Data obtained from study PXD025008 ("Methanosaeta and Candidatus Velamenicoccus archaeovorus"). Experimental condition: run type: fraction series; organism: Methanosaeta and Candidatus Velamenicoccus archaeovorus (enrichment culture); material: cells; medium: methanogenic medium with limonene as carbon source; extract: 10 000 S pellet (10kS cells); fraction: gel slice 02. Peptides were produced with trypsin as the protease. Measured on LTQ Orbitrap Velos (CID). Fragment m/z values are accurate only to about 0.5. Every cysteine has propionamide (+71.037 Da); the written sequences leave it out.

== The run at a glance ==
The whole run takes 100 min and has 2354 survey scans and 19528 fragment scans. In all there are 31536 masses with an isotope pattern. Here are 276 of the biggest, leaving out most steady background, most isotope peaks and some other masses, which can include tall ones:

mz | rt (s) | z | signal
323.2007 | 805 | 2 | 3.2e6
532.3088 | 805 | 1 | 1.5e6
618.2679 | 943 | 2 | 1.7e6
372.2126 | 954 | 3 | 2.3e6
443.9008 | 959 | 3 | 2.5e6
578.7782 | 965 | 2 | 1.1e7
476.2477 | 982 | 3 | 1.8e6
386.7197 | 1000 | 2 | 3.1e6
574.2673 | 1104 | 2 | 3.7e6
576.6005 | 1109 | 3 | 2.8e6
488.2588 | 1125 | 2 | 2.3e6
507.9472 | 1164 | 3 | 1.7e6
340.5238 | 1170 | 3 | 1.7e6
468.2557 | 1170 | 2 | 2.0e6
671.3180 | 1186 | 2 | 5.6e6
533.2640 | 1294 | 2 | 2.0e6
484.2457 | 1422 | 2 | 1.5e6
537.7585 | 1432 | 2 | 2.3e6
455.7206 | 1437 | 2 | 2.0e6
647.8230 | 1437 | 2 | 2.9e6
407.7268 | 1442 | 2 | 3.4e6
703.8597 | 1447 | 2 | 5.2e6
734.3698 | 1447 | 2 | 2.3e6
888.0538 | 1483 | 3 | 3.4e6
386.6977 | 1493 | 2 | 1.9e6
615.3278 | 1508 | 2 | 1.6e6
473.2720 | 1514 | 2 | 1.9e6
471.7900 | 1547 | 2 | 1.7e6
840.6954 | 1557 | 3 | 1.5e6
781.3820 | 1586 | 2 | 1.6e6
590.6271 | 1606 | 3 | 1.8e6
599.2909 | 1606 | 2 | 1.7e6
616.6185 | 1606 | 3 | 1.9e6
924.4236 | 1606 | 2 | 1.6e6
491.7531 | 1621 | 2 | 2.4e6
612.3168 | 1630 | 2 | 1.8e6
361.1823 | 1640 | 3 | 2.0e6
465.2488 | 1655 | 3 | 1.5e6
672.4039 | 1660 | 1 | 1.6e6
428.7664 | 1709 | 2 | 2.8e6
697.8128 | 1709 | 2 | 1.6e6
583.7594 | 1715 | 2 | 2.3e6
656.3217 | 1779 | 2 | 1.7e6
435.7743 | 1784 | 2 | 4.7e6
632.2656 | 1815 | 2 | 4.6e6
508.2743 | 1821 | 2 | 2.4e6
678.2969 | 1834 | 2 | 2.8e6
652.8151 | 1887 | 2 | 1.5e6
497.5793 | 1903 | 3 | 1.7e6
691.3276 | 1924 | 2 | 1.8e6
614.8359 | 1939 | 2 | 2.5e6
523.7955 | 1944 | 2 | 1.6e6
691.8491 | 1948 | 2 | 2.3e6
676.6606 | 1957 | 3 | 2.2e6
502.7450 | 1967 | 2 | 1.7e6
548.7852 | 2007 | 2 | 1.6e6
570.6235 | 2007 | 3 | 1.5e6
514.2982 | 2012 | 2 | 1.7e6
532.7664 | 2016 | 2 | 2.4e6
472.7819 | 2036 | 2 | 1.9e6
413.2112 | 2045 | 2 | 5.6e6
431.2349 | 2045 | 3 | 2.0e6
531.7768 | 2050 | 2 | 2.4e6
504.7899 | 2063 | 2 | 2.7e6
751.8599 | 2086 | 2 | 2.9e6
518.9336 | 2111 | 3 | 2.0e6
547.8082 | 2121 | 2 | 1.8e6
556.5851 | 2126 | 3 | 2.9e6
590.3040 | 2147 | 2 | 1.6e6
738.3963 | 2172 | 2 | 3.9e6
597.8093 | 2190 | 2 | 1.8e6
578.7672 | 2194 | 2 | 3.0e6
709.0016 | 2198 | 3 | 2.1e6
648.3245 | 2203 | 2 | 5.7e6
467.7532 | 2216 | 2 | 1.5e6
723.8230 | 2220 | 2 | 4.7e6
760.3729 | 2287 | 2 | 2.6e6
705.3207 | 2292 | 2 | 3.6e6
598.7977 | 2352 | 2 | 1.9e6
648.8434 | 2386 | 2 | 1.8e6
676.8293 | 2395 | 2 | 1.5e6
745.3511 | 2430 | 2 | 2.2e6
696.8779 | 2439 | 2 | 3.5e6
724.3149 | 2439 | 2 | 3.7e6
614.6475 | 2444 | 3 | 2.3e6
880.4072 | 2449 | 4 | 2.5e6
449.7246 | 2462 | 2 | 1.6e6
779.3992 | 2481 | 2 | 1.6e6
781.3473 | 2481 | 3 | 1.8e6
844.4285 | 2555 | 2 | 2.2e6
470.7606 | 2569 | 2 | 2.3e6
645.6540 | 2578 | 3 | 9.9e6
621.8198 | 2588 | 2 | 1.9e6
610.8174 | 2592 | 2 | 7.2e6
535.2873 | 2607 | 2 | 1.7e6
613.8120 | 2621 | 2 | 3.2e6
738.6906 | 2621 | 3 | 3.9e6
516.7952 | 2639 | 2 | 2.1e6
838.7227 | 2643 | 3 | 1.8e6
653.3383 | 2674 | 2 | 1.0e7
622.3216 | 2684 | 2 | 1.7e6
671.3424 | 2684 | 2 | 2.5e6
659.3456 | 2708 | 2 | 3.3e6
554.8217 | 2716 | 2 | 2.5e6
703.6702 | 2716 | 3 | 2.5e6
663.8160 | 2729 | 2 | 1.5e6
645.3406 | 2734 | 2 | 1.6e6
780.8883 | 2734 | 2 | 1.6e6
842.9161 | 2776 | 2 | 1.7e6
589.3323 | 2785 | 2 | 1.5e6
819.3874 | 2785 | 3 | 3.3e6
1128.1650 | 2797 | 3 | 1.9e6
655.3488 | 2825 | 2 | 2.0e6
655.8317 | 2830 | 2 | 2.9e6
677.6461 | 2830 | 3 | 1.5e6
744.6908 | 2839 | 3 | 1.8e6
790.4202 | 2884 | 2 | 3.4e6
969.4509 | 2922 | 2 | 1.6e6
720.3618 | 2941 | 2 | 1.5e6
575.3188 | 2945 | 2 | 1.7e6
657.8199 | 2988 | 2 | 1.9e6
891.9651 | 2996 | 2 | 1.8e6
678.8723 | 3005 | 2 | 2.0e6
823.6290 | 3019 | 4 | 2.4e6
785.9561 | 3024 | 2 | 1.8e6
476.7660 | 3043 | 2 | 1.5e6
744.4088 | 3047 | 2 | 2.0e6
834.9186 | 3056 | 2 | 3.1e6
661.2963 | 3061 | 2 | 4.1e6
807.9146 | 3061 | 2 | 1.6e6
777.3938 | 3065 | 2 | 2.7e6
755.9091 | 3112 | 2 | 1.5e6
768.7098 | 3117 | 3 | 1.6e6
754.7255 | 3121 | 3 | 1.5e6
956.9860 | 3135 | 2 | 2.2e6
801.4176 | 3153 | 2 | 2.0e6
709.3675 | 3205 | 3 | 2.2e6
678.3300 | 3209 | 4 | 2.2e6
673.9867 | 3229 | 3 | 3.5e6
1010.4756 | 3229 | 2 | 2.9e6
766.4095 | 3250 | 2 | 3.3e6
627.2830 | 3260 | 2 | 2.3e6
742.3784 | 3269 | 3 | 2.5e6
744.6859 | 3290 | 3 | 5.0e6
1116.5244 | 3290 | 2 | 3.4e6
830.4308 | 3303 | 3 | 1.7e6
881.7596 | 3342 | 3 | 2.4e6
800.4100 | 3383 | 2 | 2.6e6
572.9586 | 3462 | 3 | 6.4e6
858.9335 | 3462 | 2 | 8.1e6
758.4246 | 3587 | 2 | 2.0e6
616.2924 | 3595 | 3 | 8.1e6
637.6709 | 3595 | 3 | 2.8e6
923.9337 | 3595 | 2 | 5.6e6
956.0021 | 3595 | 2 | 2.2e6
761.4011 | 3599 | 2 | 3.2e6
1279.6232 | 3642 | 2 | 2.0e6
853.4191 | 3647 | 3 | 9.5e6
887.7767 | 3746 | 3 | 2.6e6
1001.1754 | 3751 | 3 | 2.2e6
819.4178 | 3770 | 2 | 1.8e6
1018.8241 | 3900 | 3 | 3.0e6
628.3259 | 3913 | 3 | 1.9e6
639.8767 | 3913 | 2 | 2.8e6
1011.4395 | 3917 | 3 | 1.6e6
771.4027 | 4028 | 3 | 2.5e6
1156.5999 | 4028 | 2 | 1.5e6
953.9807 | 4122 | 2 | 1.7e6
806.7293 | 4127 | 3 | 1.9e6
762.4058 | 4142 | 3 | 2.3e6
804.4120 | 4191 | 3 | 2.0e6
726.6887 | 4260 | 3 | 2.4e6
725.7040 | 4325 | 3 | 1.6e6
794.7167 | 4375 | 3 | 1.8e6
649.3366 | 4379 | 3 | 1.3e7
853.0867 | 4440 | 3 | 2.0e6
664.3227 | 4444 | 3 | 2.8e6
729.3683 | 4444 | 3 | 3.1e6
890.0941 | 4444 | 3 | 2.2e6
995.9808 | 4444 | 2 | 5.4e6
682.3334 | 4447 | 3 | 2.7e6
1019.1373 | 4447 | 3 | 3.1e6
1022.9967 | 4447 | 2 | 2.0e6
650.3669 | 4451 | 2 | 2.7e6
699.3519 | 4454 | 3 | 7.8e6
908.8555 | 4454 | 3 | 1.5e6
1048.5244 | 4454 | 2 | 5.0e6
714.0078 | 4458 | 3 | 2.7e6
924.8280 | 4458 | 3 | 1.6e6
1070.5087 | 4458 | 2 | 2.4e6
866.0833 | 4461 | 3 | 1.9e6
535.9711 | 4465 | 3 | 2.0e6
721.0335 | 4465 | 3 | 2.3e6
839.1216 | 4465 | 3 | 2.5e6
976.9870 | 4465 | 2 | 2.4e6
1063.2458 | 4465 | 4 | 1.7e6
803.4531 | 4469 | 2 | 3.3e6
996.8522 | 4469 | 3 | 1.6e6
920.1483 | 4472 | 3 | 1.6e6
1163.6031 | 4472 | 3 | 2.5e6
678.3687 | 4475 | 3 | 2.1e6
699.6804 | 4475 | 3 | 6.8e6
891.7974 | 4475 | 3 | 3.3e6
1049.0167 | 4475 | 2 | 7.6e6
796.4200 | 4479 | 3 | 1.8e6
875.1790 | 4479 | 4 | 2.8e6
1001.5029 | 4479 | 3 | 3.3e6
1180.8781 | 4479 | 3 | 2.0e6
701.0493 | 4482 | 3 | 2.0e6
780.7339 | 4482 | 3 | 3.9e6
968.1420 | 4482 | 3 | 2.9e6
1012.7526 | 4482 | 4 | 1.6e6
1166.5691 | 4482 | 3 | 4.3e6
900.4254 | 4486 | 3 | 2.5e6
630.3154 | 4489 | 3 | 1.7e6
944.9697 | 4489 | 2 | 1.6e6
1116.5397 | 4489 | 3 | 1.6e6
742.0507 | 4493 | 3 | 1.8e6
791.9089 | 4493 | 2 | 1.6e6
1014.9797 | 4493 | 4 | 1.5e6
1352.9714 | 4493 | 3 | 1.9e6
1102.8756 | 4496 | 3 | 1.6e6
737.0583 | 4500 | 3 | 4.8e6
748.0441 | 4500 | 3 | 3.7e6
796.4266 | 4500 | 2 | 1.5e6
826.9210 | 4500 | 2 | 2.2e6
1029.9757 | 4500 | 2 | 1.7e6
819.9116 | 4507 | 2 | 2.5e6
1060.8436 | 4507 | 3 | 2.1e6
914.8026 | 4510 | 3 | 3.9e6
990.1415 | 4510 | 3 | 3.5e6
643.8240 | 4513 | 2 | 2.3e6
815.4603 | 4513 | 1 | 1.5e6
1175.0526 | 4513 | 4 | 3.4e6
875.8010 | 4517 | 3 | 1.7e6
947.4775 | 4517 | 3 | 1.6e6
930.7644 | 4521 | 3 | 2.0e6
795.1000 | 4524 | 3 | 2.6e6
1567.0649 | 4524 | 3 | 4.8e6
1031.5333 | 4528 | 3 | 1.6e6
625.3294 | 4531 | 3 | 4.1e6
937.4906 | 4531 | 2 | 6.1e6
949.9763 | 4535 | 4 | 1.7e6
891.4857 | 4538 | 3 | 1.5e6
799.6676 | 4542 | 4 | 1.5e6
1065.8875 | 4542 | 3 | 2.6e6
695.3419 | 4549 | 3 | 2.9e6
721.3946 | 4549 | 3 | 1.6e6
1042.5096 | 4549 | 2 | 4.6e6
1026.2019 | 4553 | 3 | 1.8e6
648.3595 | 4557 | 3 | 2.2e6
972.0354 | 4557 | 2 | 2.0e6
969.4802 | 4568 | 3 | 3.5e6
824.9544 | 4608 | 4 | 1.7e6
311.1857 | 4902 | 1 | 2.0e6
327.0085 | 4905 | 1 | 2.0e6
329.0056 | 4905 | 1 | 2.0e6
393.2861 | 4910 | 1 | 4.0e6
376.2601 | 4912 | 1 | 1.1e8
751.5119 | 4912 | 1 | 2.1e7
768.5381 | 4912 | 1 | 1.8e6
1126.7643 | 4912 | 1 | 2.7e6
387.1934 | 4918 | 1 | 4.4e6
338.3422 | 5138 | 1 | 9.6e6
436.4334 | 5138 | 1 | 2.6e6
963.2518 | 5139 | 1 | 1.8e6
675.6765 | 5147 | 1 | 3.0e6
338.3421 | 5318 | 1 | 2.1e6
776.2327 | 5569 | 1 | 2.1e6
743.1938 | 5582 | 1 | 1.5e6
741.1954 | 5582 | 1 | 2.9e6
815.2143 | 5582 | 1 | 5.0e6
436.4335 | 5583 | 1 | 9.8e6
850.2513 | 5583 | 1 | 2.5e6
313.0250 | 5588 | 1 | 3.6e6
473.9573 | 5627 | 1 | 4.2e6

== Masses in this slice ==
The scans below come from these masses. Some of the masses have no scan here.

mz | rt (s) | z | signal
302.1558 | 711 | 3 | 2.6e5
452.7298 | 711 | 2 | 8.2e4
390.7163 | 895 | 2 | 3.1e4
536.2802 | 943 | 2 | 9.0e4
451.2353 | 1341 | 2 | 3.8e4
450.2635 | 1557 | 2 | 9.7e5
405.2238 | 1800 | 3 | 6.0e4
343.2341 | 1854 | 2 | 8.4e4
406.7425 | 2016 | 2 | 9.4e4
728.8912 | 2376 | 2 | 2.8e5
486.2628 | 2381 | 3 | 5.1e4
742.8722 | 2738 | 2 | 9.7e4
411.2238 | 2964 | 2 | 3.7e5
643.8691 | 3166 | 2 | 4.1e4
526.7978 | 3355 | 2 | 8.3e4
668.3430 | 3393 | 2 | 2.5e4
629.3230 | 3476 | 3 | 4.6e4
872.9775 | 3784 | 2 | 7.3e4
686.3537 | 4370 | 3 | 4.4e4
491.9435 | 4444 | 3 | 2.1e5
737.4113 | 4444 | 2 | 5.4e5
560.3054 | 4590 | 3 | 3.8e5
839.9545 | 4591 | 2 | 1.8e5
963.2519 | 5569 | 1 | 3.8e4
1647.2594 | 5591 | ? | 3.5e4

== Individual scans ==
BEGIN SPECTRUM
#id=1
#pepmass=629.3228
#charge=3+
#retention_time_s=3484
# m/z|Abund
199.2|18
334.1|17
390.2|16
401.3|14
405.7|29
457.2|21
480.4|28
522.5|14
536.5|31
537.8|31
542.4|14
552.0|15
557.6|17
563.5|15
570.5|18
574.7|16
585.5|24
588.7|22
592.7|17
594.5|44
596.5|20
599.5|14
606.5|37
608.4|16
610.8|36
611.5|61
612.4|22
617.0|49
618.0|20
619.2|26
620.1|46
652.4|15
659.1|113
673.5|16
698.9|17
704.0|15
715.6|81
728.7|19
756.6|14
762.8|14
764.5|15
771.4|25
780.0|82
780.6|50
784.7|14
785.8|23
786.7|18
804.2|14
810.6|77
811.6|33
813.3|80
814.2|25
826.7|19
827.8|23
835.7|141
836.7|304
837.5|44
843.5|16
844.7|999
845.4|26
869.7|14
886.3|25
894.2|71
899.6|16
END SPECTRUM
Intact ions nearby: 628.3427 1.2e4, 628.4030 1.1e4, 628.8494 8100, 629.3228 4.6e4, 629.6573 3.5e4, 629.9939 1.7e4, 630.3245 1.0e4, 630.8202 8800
Best hit: VVEEIELDAHVFDGSVK (confidence 99%)
Identified fragments:
- y15^2, 844.7
- y15-18^2 or y15-17^2, 835.7
- y12^2, 659.1
- y14^2, 780.0
- y13^2, 715.6
- y16^2, 894.2
- y11^2, 594.5
- y10^2, 537.8
- y9^2, 480.4
- b4, 457.2

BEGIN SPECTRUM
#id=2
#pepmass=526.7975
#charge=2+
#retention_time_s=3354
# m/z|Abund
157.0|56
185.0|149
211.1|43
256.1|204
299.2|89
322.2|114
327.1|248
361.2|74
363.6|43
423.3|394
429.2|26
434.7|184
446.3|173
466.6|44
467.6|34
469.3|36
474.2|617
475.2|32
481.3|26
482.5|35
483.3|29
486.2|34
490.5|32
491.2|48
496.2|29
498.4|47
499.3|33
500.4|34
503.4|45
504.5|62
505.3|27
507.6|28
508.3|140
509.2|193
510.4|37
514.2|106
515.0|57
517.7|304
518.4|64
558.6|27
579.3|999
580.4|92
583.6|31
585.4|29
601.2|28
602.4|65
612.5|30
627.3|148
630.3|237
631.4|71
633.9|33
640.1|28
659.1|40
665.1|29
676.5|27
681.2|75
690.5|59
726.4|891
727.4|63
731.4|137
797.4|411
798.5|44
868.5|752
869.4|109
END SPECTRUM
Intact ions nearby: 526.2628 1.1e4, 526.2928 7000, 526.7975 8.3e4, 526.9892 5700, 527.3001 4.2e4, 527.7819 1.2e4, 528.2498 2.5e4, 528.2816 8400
Best hit: ALAAFGVTFR (confidence 99%)
Identified fragments:
- y5, 579.3
- y6, 726.4
- y8, 868.5
- b5, 474.2
- y7, 797.4
- y3, 423.3
- parent-18^2, 517.7
- b4, 327.1
- b7, 630.3
- b3, 256.1
- y8^2, 434.7
- a5, 446.3
- b2, 185.0
- b8, 731.4
- y2, 322.2
- y8 13C, 869.4
- y5 13C, 580.4
- a4, 299.2
- b7 13C, 631.4
- a7, 602.4
- y6 13C, 727.4
- y9^2, 491.2
- y7 13C, 798.5
- b5 13C, 475.2

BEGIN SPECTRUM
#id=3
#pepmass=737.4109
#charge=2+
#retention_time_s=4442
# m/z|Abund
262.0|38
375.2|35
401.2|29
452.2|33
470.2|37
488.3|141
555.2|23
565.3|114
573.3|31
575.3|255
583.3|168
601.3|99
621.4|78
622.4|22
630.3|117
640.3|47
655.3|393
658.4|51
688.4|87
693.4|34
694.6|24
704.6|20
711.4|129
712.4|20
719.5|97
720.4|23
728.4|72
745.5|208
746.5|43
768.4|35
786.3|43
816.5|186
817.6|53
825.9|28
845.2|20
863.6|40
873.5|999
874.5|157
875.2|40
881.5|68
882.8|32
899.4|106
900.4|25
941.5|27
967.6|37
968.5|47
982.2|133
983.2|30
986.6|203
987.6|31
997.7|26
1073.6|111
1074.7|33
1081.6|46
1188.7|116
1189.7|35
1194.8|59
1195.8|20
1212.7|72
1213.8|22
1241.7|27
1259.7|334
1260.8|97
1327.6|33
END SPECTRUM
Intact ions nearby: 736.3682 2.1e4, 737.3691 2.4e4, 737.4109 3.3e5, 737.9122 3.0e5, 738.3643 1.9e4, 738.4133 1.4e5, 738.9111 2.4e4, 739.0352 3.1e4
Best hit: TIADSIGAGLSLIDK (confidence 99%)
Identified fragments:
- y9, 873.5
- y13, 1259.7
- y5, 575.3
- y7, 745.5
- y10, 986.6
- y8, 816.5
- b6-18, 583.3
- y9 13C, 874.5
- y4 or b5, 488.3
- b8-18, 711.4
- y13^2 or a7, 630.3
- y12, 1188.7
- y11, 1073.6
- b10, 899.4
- b6, 601.3
- y13 13C, 1260.8
- y6, 688.4
- b13, 1212.7
- b10-18, 881.5
- b13-18, 1194.8
- y8 13C, 817.6
- b7, 658.4
- b7-18, 640.3
- b12-18, 1081.6
- b9, 786.3
- y7 13C, 746.5
- y2, 262.0
- y3, 375.2
- b9-18, 768.4
- y12 13C, 1189.7
- y11 13C, 1074.7
- b14, 1327.6
- a6, 573.3
- y10 13C, 987.6
- b4, 401.2
- y13-18, 1241.7
- b10 13C, 900.4
- b13 13C, 1213.8
- b13-18 13C, 1195.8
- b8-18 13C, 712.4

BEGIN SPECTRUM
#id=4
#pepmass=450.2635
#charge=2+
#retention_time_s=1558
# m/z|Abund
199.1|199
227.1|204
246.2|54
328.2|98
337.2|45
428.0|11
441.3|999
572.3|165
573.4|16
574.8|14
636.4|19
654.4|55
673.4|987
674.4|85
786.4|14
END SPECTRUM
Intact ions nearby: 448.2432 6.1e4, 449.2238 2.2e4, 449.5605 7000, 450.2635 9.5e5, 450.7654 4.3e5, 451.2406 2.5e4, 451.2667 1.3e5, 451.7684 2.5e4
Best hit: LITPNDVK (confidence 99%)
Identified fragments:
- parent-18^2, 441.3
- y6, 673.4
- b2, 227.1
- a2, 199.1
- y5, 572.3
- b3, 328.2
- y6 13C, 674.4
- b6, 654.4
- y2, 246.2
- y6^2, 337.2
- b6-18, 636.4
- y5 13C, 573.4
- y7, 786.4

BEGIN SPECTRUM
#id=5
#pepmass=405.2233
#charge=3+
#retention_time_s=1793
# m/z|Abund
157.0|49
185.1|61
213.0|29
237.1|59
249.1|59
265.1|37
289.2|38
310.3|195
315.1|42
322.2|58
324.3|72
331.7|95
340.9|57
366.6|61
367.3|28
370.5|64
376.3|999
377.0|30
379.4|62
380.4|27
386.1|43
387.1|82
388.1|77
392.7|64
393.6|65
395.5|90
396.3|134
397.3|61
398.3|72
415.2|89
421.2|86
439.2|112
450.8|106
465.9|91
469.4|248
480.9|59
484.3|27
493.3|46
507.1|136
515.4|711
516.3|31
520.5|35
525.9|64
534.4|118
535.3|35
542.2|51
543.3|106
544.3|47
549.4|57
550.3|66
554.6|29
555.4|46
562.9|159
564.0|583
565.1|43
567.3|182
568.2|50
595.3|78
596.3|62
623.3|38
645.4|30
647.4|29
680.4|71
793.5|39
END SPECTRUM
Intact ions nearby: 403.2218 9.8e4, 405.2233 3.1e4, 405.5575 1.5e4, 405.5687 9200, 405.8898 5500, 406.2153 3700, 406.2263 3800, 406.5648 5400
Best hit: SPVHILQYEK (confidence 99%)
Identified fragments:
- y9^3, 376.3
- y8^2, 515.4
- y9^2, 564.0
- y4, 567.3
- b5 or b9^2, 534.4
- y3, 439.2
- y5-18^2, 331.7
- y7^2, 465.9
- b4, 421.2
- y5, 680.4
- b2, 185.1
- y4 13C, 568.2
- y6, 793.5
- b6, 647.4

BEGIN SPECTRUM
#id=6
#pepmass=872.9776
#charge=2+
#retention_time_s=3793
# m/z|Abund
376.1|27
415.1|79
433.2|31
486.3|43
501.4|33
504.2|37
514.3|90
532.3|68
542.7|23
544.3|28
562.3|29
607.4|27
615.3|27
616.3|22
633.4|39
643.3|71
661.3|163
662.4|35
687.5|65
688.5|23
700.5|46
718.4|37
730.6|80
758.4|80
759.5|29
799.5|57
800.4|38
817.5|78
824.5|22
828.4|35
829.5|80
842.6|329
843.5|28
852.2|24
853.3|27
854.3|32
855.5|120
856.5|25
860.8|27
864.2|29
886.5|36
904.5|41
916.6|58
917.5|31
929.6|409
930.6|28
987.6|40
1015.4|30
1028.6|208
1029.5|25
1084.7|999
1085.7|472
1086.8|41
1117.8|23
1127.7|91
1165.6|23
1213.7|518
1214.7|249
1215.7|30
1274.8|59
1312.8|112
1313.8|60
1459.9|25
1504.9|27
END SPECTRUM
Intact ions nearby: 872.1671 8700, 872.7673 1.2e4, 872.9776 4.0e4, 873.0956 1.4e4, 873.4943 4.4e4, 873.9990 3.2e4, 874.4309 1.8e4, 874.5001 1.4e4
Best hit: EGVFVEPASAASVAGILK (confidence 99%)
Identified fragments:
- y12, 1084.7
- y13, 1213.7
- y12 13C, 1085.7
- y13 13C, 1214.7
- b6, 661.3
- y14, 1312.8
- b12-18, 1127.7
- b5-18, 514.3
- y15^2, 730.6
- y9 or b8, 829.5
- b4-18, 415.1
- b6-18, 643.3
- b5, 532.3
- y7, 687.5
- y14 13C, 1313.8
- a6, 633.4
- b6 13C, 662.4
- y5, 501.4
- b4, 433.2
- parent-18^2, 864.2
- y13^2, 607.4
- y15, 1459.9
- y7 13C, 688.5

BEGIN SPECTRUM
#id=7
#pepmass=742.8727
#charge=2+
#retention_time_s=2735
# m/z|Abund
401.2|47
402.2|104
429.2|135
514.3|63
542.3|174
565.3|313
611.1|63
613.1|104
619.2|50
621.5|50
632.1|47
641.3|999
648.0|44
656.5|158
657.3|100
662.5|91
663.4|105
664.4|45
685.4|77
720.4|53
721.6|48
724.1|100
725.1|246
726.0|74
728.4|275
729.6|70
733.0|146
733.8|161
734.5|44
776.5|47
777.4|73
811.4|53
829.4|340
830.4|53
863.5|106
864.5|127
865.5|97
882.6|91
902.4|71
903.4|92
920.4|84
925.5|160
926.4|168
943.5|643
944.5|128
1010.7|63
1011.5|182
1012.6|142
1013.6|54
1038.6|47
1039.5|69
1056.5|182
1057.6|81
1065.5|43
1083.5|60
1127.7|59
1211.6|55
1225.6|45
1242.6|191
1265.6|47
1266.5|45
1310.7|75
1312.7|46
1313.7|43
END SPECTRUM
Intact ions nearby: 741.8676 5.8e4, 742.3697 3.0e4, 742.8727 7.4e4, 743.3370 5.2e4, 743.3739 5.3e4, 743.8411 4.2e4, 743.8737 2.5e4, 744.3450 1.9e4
Best hit: IEDALNTYYQVR (confidence 99%)
Identified fragments:
- y7, 943.5
- y6, 829.4
- y4, 565.3
- y5, 728.4
- y10, 1242.6
- y8, 1056.5
- b5, 542.3
- y7-17, 926.4
- parent-18^2, 733.8
- y7-18, 925.5
- b4, 429.2
- y7 13C, 944.5
- y3, 402.2
- b8-17, 903.4
- b8, 920.4
- y8 13C, 1057.6
- b11, 1310.7
- b8-18, 902.4
- y8-17, 1039.5
- a5, 514.3
- b9, 1083.5
- y9, 1127.7
- b10, 1211.6
- y6-18, 811.4
- y6 13C, 830.4
- a4, 401.2
- y8-18, 1038.6
- y10-17, 1225.6
- b9-18, 1065.5

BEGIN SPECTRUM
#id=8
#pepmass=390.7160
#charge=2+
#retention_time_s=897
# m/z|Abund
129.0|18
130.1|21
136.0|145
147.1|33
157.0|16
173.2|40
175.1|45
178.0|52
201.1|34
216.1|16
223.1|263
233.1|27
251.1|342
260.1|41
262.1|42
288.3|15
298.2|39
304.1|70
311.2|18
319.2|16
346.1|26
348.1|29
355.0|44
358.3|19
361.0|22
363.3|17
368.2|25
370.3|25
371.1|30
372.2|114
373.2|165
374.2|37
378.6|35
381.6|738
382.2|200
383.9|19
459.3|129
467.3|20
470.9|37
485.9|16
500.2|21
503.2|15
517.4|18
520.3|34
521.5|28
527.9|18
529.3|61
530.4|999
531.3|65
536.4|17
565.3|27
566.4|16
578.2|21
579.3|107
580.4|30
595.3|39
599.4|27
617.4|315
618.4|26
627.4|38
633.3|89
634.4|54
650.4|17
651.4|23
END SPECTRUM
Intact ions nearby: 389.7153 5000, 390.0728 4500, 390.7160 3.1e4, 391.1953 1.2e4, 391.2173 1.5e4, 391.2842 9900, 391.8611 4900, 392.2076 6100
Best hit: YSAAQIK (confidence 98%)
Identified fragments:
- y5, 530.4
- parent-18^2, 381.6
- b2, 251.1
- y6, 617.4
- a2, 223.1
- y4, 459.3
- b3-18, 304.1
- y5 13C, 531.3
- y2, 260.1
- y1, 147.1
- b2-18, 233.1
- y6-18, 599.4
- y6 13C, 618.4
- y3-18, 370.3
- y1-17, 130.1

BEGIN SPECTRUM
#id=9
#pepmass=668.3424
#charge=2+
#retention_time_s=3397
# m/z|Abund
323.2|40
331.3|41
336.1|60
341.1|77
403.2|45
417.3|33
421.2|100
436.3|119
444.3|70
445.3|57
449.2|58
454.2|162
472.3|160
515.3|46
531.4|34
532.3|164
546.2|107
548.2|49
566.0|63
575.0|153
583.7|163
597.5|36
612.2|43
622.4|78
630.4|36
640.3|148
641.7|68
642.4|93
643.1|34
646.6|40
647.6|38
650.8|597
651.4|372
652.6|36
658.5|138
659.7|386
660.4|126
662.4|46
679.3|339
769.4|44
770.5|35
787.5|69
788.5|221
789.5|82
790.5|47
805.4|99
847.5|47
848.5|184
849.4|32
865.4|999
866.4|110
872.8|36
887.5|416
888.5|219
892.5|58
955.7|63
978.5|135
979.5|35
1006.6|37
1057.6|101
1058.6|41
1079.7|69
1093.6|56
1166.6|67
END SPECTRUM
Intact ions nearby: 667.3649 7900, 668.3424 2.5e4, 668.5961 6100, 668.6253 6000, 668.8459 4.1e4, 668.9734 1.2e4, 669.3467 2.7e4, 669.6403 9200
Best hit: unassigned

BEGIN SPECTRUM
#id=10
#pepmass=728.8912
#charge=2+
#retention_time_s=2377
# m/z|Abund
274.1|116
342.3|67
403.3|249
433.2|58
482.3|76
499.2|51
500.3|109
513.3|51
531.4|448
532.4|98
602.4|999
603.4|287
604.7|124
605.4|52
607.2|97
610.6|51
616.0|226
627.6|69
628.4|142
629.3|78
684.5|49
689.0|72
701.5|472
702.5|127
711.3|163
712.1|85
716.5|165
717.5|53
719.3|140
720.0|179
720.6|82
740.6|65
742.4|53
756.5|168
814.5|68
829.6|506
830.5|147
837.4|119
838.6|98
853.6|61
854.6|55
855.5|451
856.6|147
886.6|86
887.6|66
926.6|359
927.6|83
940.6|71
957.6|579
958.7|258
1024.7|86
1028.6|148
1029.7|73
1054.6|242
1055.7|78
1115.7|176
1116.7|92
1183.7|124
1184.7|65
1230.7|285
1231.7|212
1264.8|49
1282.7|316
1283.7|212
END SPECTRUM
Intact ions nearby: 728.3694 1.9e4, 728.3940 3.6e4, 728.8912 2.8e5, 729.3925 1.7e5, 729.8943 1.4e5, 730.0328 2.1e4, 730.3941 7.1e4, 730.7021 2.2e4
Best hit: LIDSAQQVAQEVR (confidence 99%)
Identified fragments:
- y5, 602.4
- y8, 957.6
- y7, 829.6
- y6, 701.5
- b8, 855.5
- y4, 531.4
- b9, 926.6
- b12, 1282.7
- y5 13C, 603.4
- y11, 1230.7
- y8 13C, 958.7
- y3, 403.3
- b10, 1054.6
- y11^2, 616.0
- y11 13C, 1231.7
- b12 13C, 1283.7
- parent-18^2, 720.0
- y10, 1115.7
- b7, 756.5
- y9, 1028.6
- b8 13C, 856.6
- y7 13C, 830.5
- b6, 628.4
- y6 13C, 702.5
- b11, 1183.7
- b8-18, 837.4
- b5, 500.3
- y4 13C, 532.4
- y10 13C, 1116.7
- b9 13C, 927.6
- b10 13C, 1055.7
- b5-18, 482.3
- y9 13C, 1029.7
- y8-17, 940.6
- b3, 342.3
- b11 13C, 1184.7
- y4-18, 513.3
- b12-18, 1264.8
- y6-17, 684.5

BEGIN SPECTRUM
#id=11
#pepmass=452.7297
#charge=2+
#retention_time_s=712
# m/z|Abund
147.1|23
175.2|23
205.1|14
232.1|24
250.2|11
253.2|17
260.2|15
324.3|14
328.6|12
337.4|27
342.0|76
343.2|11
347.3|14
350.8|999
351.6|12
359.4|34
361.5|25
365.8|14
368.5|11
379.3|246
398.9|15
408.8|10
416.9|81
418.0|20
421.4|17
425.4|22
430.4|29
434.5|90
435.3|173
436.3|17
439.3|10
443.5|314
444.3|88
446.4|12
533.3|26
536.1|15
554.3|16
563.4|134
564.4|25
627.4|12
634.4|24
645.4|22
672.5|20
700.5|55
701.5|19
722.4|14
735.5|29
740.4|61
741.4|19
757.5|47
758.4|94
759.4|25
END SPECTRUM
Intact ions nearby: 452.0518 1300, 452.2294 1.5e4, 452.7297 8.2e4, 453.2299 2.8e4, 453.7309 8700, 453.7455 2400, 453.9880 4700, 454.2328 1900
Best hit: FGHDSTIK (confidence 99%)
Identified fragments:
- y6^2, 350.8
- parent-18^2, 443.5
- y7^2, 379.3
- y5, 563.4
- b7, 758.4
- y6, 700.5
- y7, 757.5
- y4-18, 430.4
- b7 13C, 759.4
- y5 13C, 564.4
- y3, 361.5
- y1, 147.1
- b6, 645.4
- y6 13C, 701.5

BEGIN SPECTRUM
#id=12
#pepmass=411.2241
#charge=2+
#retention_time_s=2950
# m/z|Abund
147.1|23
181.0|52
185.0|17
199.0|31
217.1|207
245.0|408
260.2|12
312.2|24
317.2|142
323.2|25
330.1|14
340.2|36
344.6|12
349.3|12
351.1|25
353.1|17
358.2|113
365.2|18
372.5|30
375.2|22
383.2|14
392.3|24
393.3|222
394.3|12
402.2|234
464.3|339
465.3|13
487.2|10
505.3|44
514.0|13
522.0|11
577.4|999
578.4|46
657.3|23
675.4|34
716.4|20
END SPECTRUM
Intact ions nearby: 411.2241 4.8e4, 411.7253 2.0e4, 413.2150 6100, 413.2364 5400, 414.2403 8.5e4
Best hit: DELFGLK (confidence 99%)
Identified fragments:
- y5, 577.4
- b2, 245.0
- y4, 464.3
- parent-18^2, 402.2
- a2, 217.1
- y3, 317.2
- b3, 358.2
- y5 13C, 578.4
- b4, 505.3
- b3-18, 340.2
- b6, 675.4
- y1, 147.1
- b6-18, 657.3
- y4 13C, 465.3
- y2, 260.2

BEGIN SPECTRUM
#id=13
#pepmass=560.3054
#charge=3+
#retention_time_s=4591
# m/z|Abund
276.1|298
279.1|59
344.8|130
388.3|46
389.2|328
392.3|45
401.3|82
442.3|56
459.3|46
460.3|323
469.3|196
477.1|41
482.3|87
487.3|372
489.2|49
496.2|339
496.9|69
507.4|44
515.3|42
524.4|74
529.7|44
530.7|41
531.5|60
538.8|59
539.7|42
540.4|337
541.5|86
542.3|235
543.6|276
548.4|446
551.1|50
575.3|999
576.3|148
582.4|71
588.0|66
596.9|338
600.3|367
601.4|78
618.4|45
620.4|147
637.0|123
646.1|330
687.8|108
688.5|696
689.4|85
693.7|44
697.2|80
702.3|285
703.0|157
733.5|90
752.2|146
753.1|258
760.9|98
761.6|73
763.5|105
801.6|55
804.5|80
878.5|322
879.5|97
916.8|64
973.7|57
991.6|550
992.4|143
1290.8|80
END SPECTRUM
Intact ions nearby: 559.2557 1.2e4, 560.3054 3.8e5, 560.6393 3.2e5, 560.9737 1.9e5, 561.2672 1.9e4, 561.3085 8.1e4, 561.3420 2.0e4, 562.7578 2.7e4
Best hit: SAQTVIYDILDALTR (confidence 99%)
Identified fragments:
- y5, 575.3
- y6, 688.5
- b9, 991.6
- b5, 487.3
- b6, 600.3
- b9^2, 496.2
- y10^2, 596.9
- y9^2, 540.4
- b12^2, 646.1
- y3, 389.2
- y4, 460.3
- b8, 878.5
- y2, 276.1
- b13^2, 702.3
- b14^2, 753.1
- y5 13C, 576.3
- b9 13C, 992.4
- y6^2, 344.8
- b12-18^2, 637.0
- b7, 763.5
- y13^2, 760.9
- b8 13C, 879.5
- y6 13C, 689.4
- y7^2, 401.3
- y12^2, 697.2
- b6-18, 582.4
- y10-18^2, 588.0
- y9-18^2, 531.5
- y4-18, 442.3
- y7, 801.6
- b4, 388.3
- y7-18^2, 392.3

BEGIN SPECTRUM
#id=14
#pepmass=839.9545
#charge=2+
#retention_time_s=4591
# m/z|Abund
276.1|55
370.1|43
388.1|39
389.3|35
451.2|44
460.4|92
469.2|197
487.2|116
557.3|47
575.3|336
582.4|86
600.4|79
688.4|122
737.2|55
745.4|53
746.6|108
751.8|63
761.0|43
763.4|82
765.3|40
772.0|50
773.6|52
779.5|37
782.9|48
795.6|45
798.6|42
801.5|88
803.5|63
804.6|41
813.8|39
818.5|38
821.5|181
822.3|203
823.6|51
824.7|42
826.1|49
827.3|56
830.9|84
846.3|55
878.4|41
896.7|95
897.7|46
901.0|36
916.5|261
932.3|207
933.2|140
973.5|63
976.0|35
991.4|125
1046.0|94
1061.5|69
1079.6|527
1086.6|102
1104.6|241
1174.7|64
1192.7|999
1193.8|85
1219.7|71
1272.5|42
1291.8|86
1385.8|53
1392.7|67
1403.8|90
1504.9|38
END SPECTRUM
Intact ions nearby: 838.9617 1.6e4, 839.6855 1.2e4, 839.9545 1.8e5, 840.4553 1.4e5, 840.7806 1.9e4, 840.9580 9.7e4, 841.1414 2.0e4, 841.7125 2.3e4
Same neutral mass as scan 13, at another charge and at about the same time. Recurring here: scan 13's b9, y2, y3, y4, y5, y6, y7 and y13^2.
Best hit: SAQTVIYDILDALTR (confidence 99%)
Identified fragments:
- y10, 1192.7
- y9, 1079.6
- y5, 575.3
- y8, 916.5
- b10, 1104.6
- b5-18, 469.2
- b9, 991.4
- y6, 688.4
- b5, 487.2
- b10-18, 1086.6
- y4, 460.4
- b13, 1403.8
- y7, 801.5
- b6-18, 582.4
- y11, 1291.8
- y10 13C, 1193.8
- parent-18^2, 830.9
- b7, 763.4
- b6, 600.4
- b11, 1219.7
- y9-18, 1061.5
- y12, 1392.7
- y10-18, 1174.7
- b9-18, 973.5
- y2, 276.1
- b13-18, 1385.8
- b7-18, 745.4
- y5-18, 557.3
- b4-18, 370.1
- y13^2, 761.0
- b8, 878.4
- b4, 388.1
- b14, 1504.9
- y3, 389.3

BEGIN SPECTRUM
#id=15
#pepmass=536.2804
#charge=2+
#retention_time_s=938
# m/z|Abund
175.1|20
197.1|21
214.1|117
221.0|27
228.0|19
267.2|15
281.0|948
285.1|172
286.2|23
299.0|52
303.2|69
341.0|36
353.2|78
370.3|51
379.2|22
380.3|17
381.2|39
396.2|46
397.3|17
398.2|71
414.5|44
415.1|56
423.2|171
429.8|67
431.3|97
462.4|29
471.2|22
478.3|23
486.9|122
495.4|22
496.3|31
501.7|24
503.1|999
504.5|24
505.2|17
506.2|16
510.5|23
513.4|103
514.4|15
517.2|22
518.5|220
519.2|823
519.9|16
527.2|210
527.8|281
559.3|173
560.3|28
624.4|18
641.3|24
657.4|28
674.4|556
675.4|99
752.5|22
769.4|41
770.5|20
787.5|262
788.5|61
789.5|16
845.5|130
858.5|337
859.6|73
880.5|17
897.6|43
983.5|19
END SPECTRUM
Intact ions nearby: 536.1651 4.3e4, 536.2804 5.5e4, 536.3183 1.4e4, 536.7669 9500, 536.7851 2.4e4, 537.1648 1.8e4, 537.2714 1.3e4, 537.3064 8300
Best hit: VNALDQQQR (confidence 99%)
Identified fragments:
- y5, 674.4
- y7, 858.5
- y6, 787.5
- parent-18^2, 527.2
- y4, 559.3
- b3, 285.1
- y8^2, 486.9
- b2, 214.1
- b5, 513.4
- y5 13C, 675.4
- y3, 431.3
- y7 13C, 859.6
- b4, 398.2
- y2, 303.2
- y7^2, 429.8
- y6 13C, 788.5
- a4, 370.3
- b8, 897.6
- b4-17, 381.2
- b5-17, 496.3
- y4 13C, 560.3
- y5-17, 657.4
- b6, 641.3
- b7-17, 752.5
- b5-18, 495.4
- b2-17, 197.1
- b6-17, 624.4
- b8-17, 880.5
- b3-18, 267.2
- b5 13C, 514.4

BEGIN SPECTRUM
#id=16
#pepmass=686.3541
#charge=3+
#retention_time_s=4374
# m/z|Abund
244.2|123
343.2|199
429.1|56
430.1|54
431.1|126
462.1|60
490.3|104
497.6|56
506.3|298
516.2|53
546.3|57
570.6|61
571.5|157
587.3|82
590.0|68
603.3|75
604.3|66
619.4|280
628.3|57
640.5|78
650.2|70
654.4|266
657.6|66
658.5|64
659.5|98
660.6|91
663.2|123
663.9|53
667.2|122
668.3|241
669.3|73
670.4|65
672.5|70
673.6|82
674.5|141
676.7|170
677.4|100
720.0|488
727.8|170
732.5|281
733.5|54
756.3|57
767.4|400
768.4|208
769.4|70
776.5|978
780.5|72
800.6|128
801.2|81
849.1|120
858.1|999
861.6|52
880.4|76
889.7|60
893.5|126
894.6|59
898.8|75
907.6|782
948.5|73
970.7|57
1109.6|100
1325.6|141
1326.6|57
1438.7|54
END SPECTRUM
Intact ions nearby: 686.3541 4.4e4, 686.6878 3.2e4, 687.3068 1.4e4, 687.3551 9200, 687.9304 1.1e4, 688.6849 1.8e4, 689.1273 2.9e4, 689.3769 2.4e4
Best hit: YPAFAETLTDSELLYVPK (confidence 99%)
Identified fragments:
- b15^2, 858.1
- b14^2, 776.5
- b16^2, 907.6
- b13^2, 720.0
- b14-18^2, 767.4
- y4, 506.3
- y6, 732.5
- y5, 619.4
- b12-18^2, 654.4
- y3, 343.2
- b12, 1325.6
- b8, 893.5
- b12^2, 663.2
- y2, 244.2
- b15-18^2, 849.1
- b10, 1109.6
- y8, 948.5
- b7, 780.5
- b11-18^2, 590.0
- b8 13C, 894.6
- b10-18^2, 546.3
- b12 13C, 1326.6
- y6 13C, 733.5
- b13, 1438.7
- y7, 861.6

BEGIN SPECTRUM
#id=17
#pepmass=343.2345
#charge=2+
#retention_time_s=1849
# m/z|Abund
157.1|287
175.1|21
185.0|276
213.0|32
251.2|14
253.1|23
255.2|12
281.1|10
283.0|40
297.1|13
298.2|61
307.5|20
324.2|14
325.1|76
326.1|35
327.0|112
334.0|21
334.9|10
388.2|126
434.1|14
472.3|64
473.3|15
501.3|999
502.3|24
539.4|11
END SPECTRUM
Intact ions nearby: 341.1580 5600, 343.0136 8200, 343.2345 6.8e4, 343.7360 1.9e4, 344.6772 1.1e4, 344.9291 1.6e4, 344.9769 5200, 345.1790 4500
Best hit: AILGALK (confidence 75%)
Identified fragments:
- y5, 501.3
- a2, 157.1
- b2, 185.0
- y4, 388.2
- b3, 298.2
- y5 13C, 502.3
- b6, 539.4

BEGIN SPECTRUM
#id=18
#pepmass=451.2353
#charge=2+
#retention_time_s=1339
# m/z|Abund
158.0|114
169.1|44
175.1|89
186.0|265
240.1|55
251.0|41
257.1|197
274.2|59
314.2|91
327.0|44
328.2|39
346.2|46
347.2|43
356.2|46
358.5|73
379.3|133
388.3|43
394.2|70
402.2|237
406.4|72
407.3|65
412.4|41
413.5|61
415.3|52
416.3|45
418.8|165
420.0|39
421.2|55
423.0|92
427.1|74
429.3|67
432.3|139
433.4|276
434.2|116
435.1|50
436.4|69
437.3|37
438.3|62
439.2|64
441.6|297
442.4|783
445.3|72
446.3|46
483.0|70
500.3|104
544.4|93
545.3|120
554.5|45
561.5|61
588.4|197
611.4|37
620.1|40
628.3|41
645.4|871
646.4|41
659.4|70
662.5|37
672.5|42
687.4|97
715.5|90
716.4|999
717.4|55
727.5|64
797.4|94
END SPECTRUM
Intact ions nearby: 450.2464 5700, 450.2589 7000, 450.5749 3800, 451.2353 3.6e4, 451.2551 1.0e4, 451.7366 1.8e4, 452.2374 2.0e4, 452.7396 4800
Best hit: NAAGWQVR (confidence 99%)
Identified fragments:
- y6, 716.4
- y5, 645.4
- parent-18^2, 442.4
- b2, 186.0
- y3, 402.2
- b3, 257.1
- y4, 588.4
- a2 or y1-17, 158.0
- b5, 500.3
- b4, 314.2
- y1, 175.1
- b7, 727.5
- y2, 274.2
- y6 13C, 717.4
- b3-17, 240.1
- b2-17, 169.1
- y5 13C, 646.4

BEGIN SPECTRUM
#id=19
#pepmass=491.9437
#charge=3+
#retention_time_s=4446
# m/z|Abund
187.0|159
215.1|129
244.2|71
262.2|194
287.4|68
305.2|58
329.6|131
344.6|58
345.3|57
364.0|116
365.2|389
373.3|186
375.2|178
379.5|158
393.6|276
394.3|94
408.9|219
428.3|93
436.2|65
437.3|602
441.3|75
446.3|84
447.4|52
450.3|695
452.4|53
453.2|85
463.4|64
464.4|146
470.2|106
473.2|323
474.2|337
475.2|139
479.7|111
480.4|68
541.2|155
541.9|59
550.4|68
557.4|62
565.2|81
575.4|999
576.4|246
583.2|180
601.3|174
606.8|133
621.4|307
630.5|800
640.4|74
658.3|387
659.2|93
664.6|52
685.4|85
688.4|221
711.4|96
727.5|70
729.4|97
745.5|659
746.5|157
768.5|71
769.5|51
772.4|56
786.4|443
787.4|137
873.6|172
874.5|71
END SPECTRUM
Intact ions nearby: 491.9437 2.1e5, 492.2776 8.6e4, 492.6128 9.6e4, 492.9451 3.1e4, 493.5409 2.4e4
The same neutral mass as scan 3, at another charge and at about the same time. Shared peaks include that scan's b7, b9, y2, y3, y5, y6, y7 and y9.
Best hit: TIADSIGAGLSLIDK (confidence 99%)
Identified fragments:
- y5, 575.4
- y13^2, 630.5
- b10^2, 450.3
- y7, 745.5
- y9^2, 437.3
- b9, 786.4
- b8^2, 365.2
- b7, 658.3
- b9^2, 393.6
- y5 13C, 576.4
- y6, 688.4
- y8^2, 408.9
- y2, 262.2
- y7^2, 373.3
- b6-18, 583.2
- y3, 375.2
- b6, 601.3
- y9, 873.6
- y7 13C, 746.5
- b9 13C, 787.4
- b13^2, 606.8
- b2, 215.1
- b5-18 or y4-18, 470.2
- b8, 729.4
- b8-18, 711.4
- b7 13C, 659.2
- b10-18^2, 441.3
- b7-18, 640.4
- y2-18, 244.2
- y9 13C, 874.5
- y7-18, 727.5
- b12^2, 550.4
- y5-18, 557.4
- y6^2, 344.6
- b14^2, 664.6

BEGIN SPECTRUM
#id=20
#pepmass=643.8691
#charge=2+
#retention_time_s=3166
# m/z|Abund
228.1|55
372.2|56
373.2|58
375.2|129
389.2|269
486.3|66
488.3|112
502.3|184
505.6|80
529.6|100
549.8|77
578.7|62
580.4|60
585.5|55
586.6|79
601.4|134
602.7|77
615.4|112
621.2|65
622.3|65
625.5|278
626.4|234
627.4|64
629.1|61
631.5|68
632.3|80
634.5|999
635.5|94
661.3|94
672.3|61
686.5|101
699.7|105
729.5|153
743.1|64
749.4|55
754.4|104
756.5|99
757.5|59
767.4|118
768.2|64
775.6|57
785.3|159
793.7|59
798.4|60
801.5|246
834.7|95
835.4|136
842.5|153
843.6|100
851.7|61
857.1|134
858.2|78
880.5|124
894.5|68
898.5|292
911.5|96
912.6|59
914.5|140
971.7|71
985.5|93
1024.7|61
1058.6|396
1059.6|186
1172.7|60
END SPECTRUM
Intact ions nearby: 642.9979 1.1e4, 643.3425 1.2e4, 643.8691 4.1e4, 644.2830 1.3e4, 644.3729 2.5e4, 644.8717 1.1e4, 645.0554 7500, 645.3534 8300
Best hit: STIALDAIINQK (confidence 99%)
Identified fragments:
- parent-18^2, 634.5
- b9, 898.5
- y3, 389.2
- y7, 801.5
- y4, 502.3
- b8, 785.3
- y8, 914.5
- b6, 601.4
- b9-18, 880.5
- b8-18, 767.4
- y5, 615.4
- y6, 686.5
- y9, 985.5
- y10^2, 549.8
- b5, 486.3
- b8-18 13C, 768.2
- b7, 672.3
- b4, 373.2
- y3-17, 372.2

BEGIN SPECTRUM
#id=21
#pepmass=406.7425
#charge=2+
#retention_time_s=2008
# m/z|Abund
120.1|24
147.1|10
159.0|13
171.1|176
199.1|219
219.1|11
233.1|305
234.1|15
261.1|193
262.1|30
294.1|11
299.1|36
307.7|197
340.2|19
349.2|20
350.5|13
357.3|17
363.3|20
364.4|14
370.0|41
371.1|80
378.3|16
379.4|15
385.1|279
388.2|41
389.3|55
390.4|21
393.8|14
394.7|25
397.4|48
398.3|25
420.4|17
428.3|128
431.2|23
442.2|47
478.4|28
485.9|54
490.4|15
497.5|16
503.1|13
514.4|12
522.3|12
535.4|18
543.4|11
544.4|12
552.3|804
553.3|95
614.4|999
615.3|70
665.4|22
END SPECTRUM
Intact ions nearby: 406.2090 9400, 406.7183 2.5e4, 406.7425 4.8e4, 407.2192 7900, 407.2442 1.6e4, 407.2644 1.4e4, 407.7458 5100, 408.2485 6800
Best hit: VVWGPVR (confidence 95%)
Identified fragments:
- y5, 614.4
- b3, 385.1
- b2, 199.1
- y5^2, 307.7
- a2, 171.1
- y4, 428.3
- y3, 371.1
- y5 13C, 615.3
- b4, 442.2

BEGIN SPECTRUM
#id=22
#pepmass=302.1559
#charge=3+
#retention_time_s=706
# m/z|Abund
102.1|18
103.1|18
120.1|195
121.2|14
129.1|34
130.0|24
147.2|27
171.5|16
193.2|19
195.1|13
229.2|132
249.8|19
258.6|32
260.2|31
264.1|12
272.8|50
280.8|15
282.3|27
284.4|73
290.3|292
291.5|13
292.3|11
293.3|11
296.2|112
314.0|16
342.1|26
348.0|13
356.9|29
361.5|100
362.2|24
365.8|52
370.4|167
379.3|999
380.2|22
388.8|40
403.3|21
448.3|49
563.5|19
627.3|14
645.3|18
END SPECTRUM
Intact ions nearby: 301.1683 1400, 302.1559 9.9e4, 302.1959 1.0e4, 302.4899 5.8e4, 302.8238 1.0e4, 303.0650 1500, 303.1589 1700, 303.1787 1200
The same neutral mass as scan 11, at another charge and at about the same time. Shared peaks include scan 11's y1, y3 and y7^2.
Best hit: FGHDSTIK (confidence 99%)
Identified fragments:
- y7^2, 379.3
- F immonium, 120.1
- y7-18^2, 370.4
- b4^2, 229.2
- parent-18^3, 296.2
- y3, 361.5
- b5^2, 272.8
- y4, 448.3
- y1-18, 129.1
- y2, 260.2
- y5^2, 282.3
- y1, 147.2
- b3, 342.1

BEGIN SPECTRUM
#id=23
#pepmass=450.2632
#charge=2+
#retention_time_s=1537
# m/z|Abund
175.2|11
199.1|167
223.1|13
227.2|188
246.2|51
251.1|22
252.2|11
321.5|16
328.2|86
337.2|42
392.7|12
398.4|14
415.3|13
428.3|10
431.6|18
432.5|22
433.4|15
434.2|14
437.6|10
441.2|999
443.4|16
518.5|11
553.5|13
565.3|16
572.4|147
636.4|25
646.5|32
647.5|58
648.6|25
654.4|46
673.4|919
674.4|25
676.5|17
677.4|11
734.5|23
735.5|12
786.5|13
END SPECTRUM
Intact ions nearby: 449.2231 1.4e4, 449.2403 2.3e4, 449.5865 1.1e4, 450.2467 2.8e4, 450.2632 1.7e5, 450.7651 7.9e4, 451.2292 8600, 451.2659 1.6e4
Same precursor as scan 4 and at about the same time. The peaks in common include that scan's b2, b3, b6, y2, y5, y6 and y6^2.
Best hit: LITPNDVK (confidence 98%)
Identified fragments:
- parent-18^2, 441.2
- y6, 673.4
- b2, 227.2
- a2, 199.1
- y5, 572.4
- b3, 328.2
- y2, 246.2
- b6, 654.4
- y6^2, 337.2
- b6-18, 636.4
- y6 13C, 674.4

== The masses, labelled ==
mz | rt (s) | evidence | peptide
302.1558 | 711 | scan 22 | FGHDSTIK
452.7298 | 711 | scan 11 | FGHDSTIK
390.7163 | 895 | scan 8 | YSAAQIK
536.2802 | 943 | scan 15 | VNALDQQQR
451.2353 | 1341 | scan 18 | NAAGWQVR
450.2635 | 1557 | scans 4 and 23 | LITPNDVK
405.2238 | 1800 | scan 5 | SPVHILQYEK
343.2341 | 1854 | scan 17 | AILGALK (uncertain)
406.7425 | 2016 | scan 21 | VVWGPVR
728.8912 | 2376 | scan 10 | LIDSAQQVAQEVR
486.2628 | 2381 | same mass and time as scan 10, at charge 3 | LIDSAQQVAQEVR
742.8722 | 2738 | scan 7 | IEDALNTYYQVR
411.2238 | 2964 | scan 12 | DELFGLK
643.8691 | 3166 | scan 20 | STIALDAIINQK
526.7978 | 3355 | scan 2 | ALAAFGVTFR
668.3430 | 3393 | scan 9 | unknown
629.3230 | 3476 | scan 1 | VVEEIELDAHVFDGSVK
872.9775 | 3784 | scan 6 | EGVFVEPASAASVAGILK
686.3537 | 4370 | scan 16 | YPAFAETLTDSELLYVPK
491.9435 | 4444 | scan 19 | TIADSIGAGLSLIDK
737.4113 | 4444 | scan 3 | TIADSIGAGLSLIDK
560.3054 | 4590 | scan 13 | SAQTVIYDILDALTR
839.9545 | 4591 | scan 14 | SAQTVIYDILDALTR
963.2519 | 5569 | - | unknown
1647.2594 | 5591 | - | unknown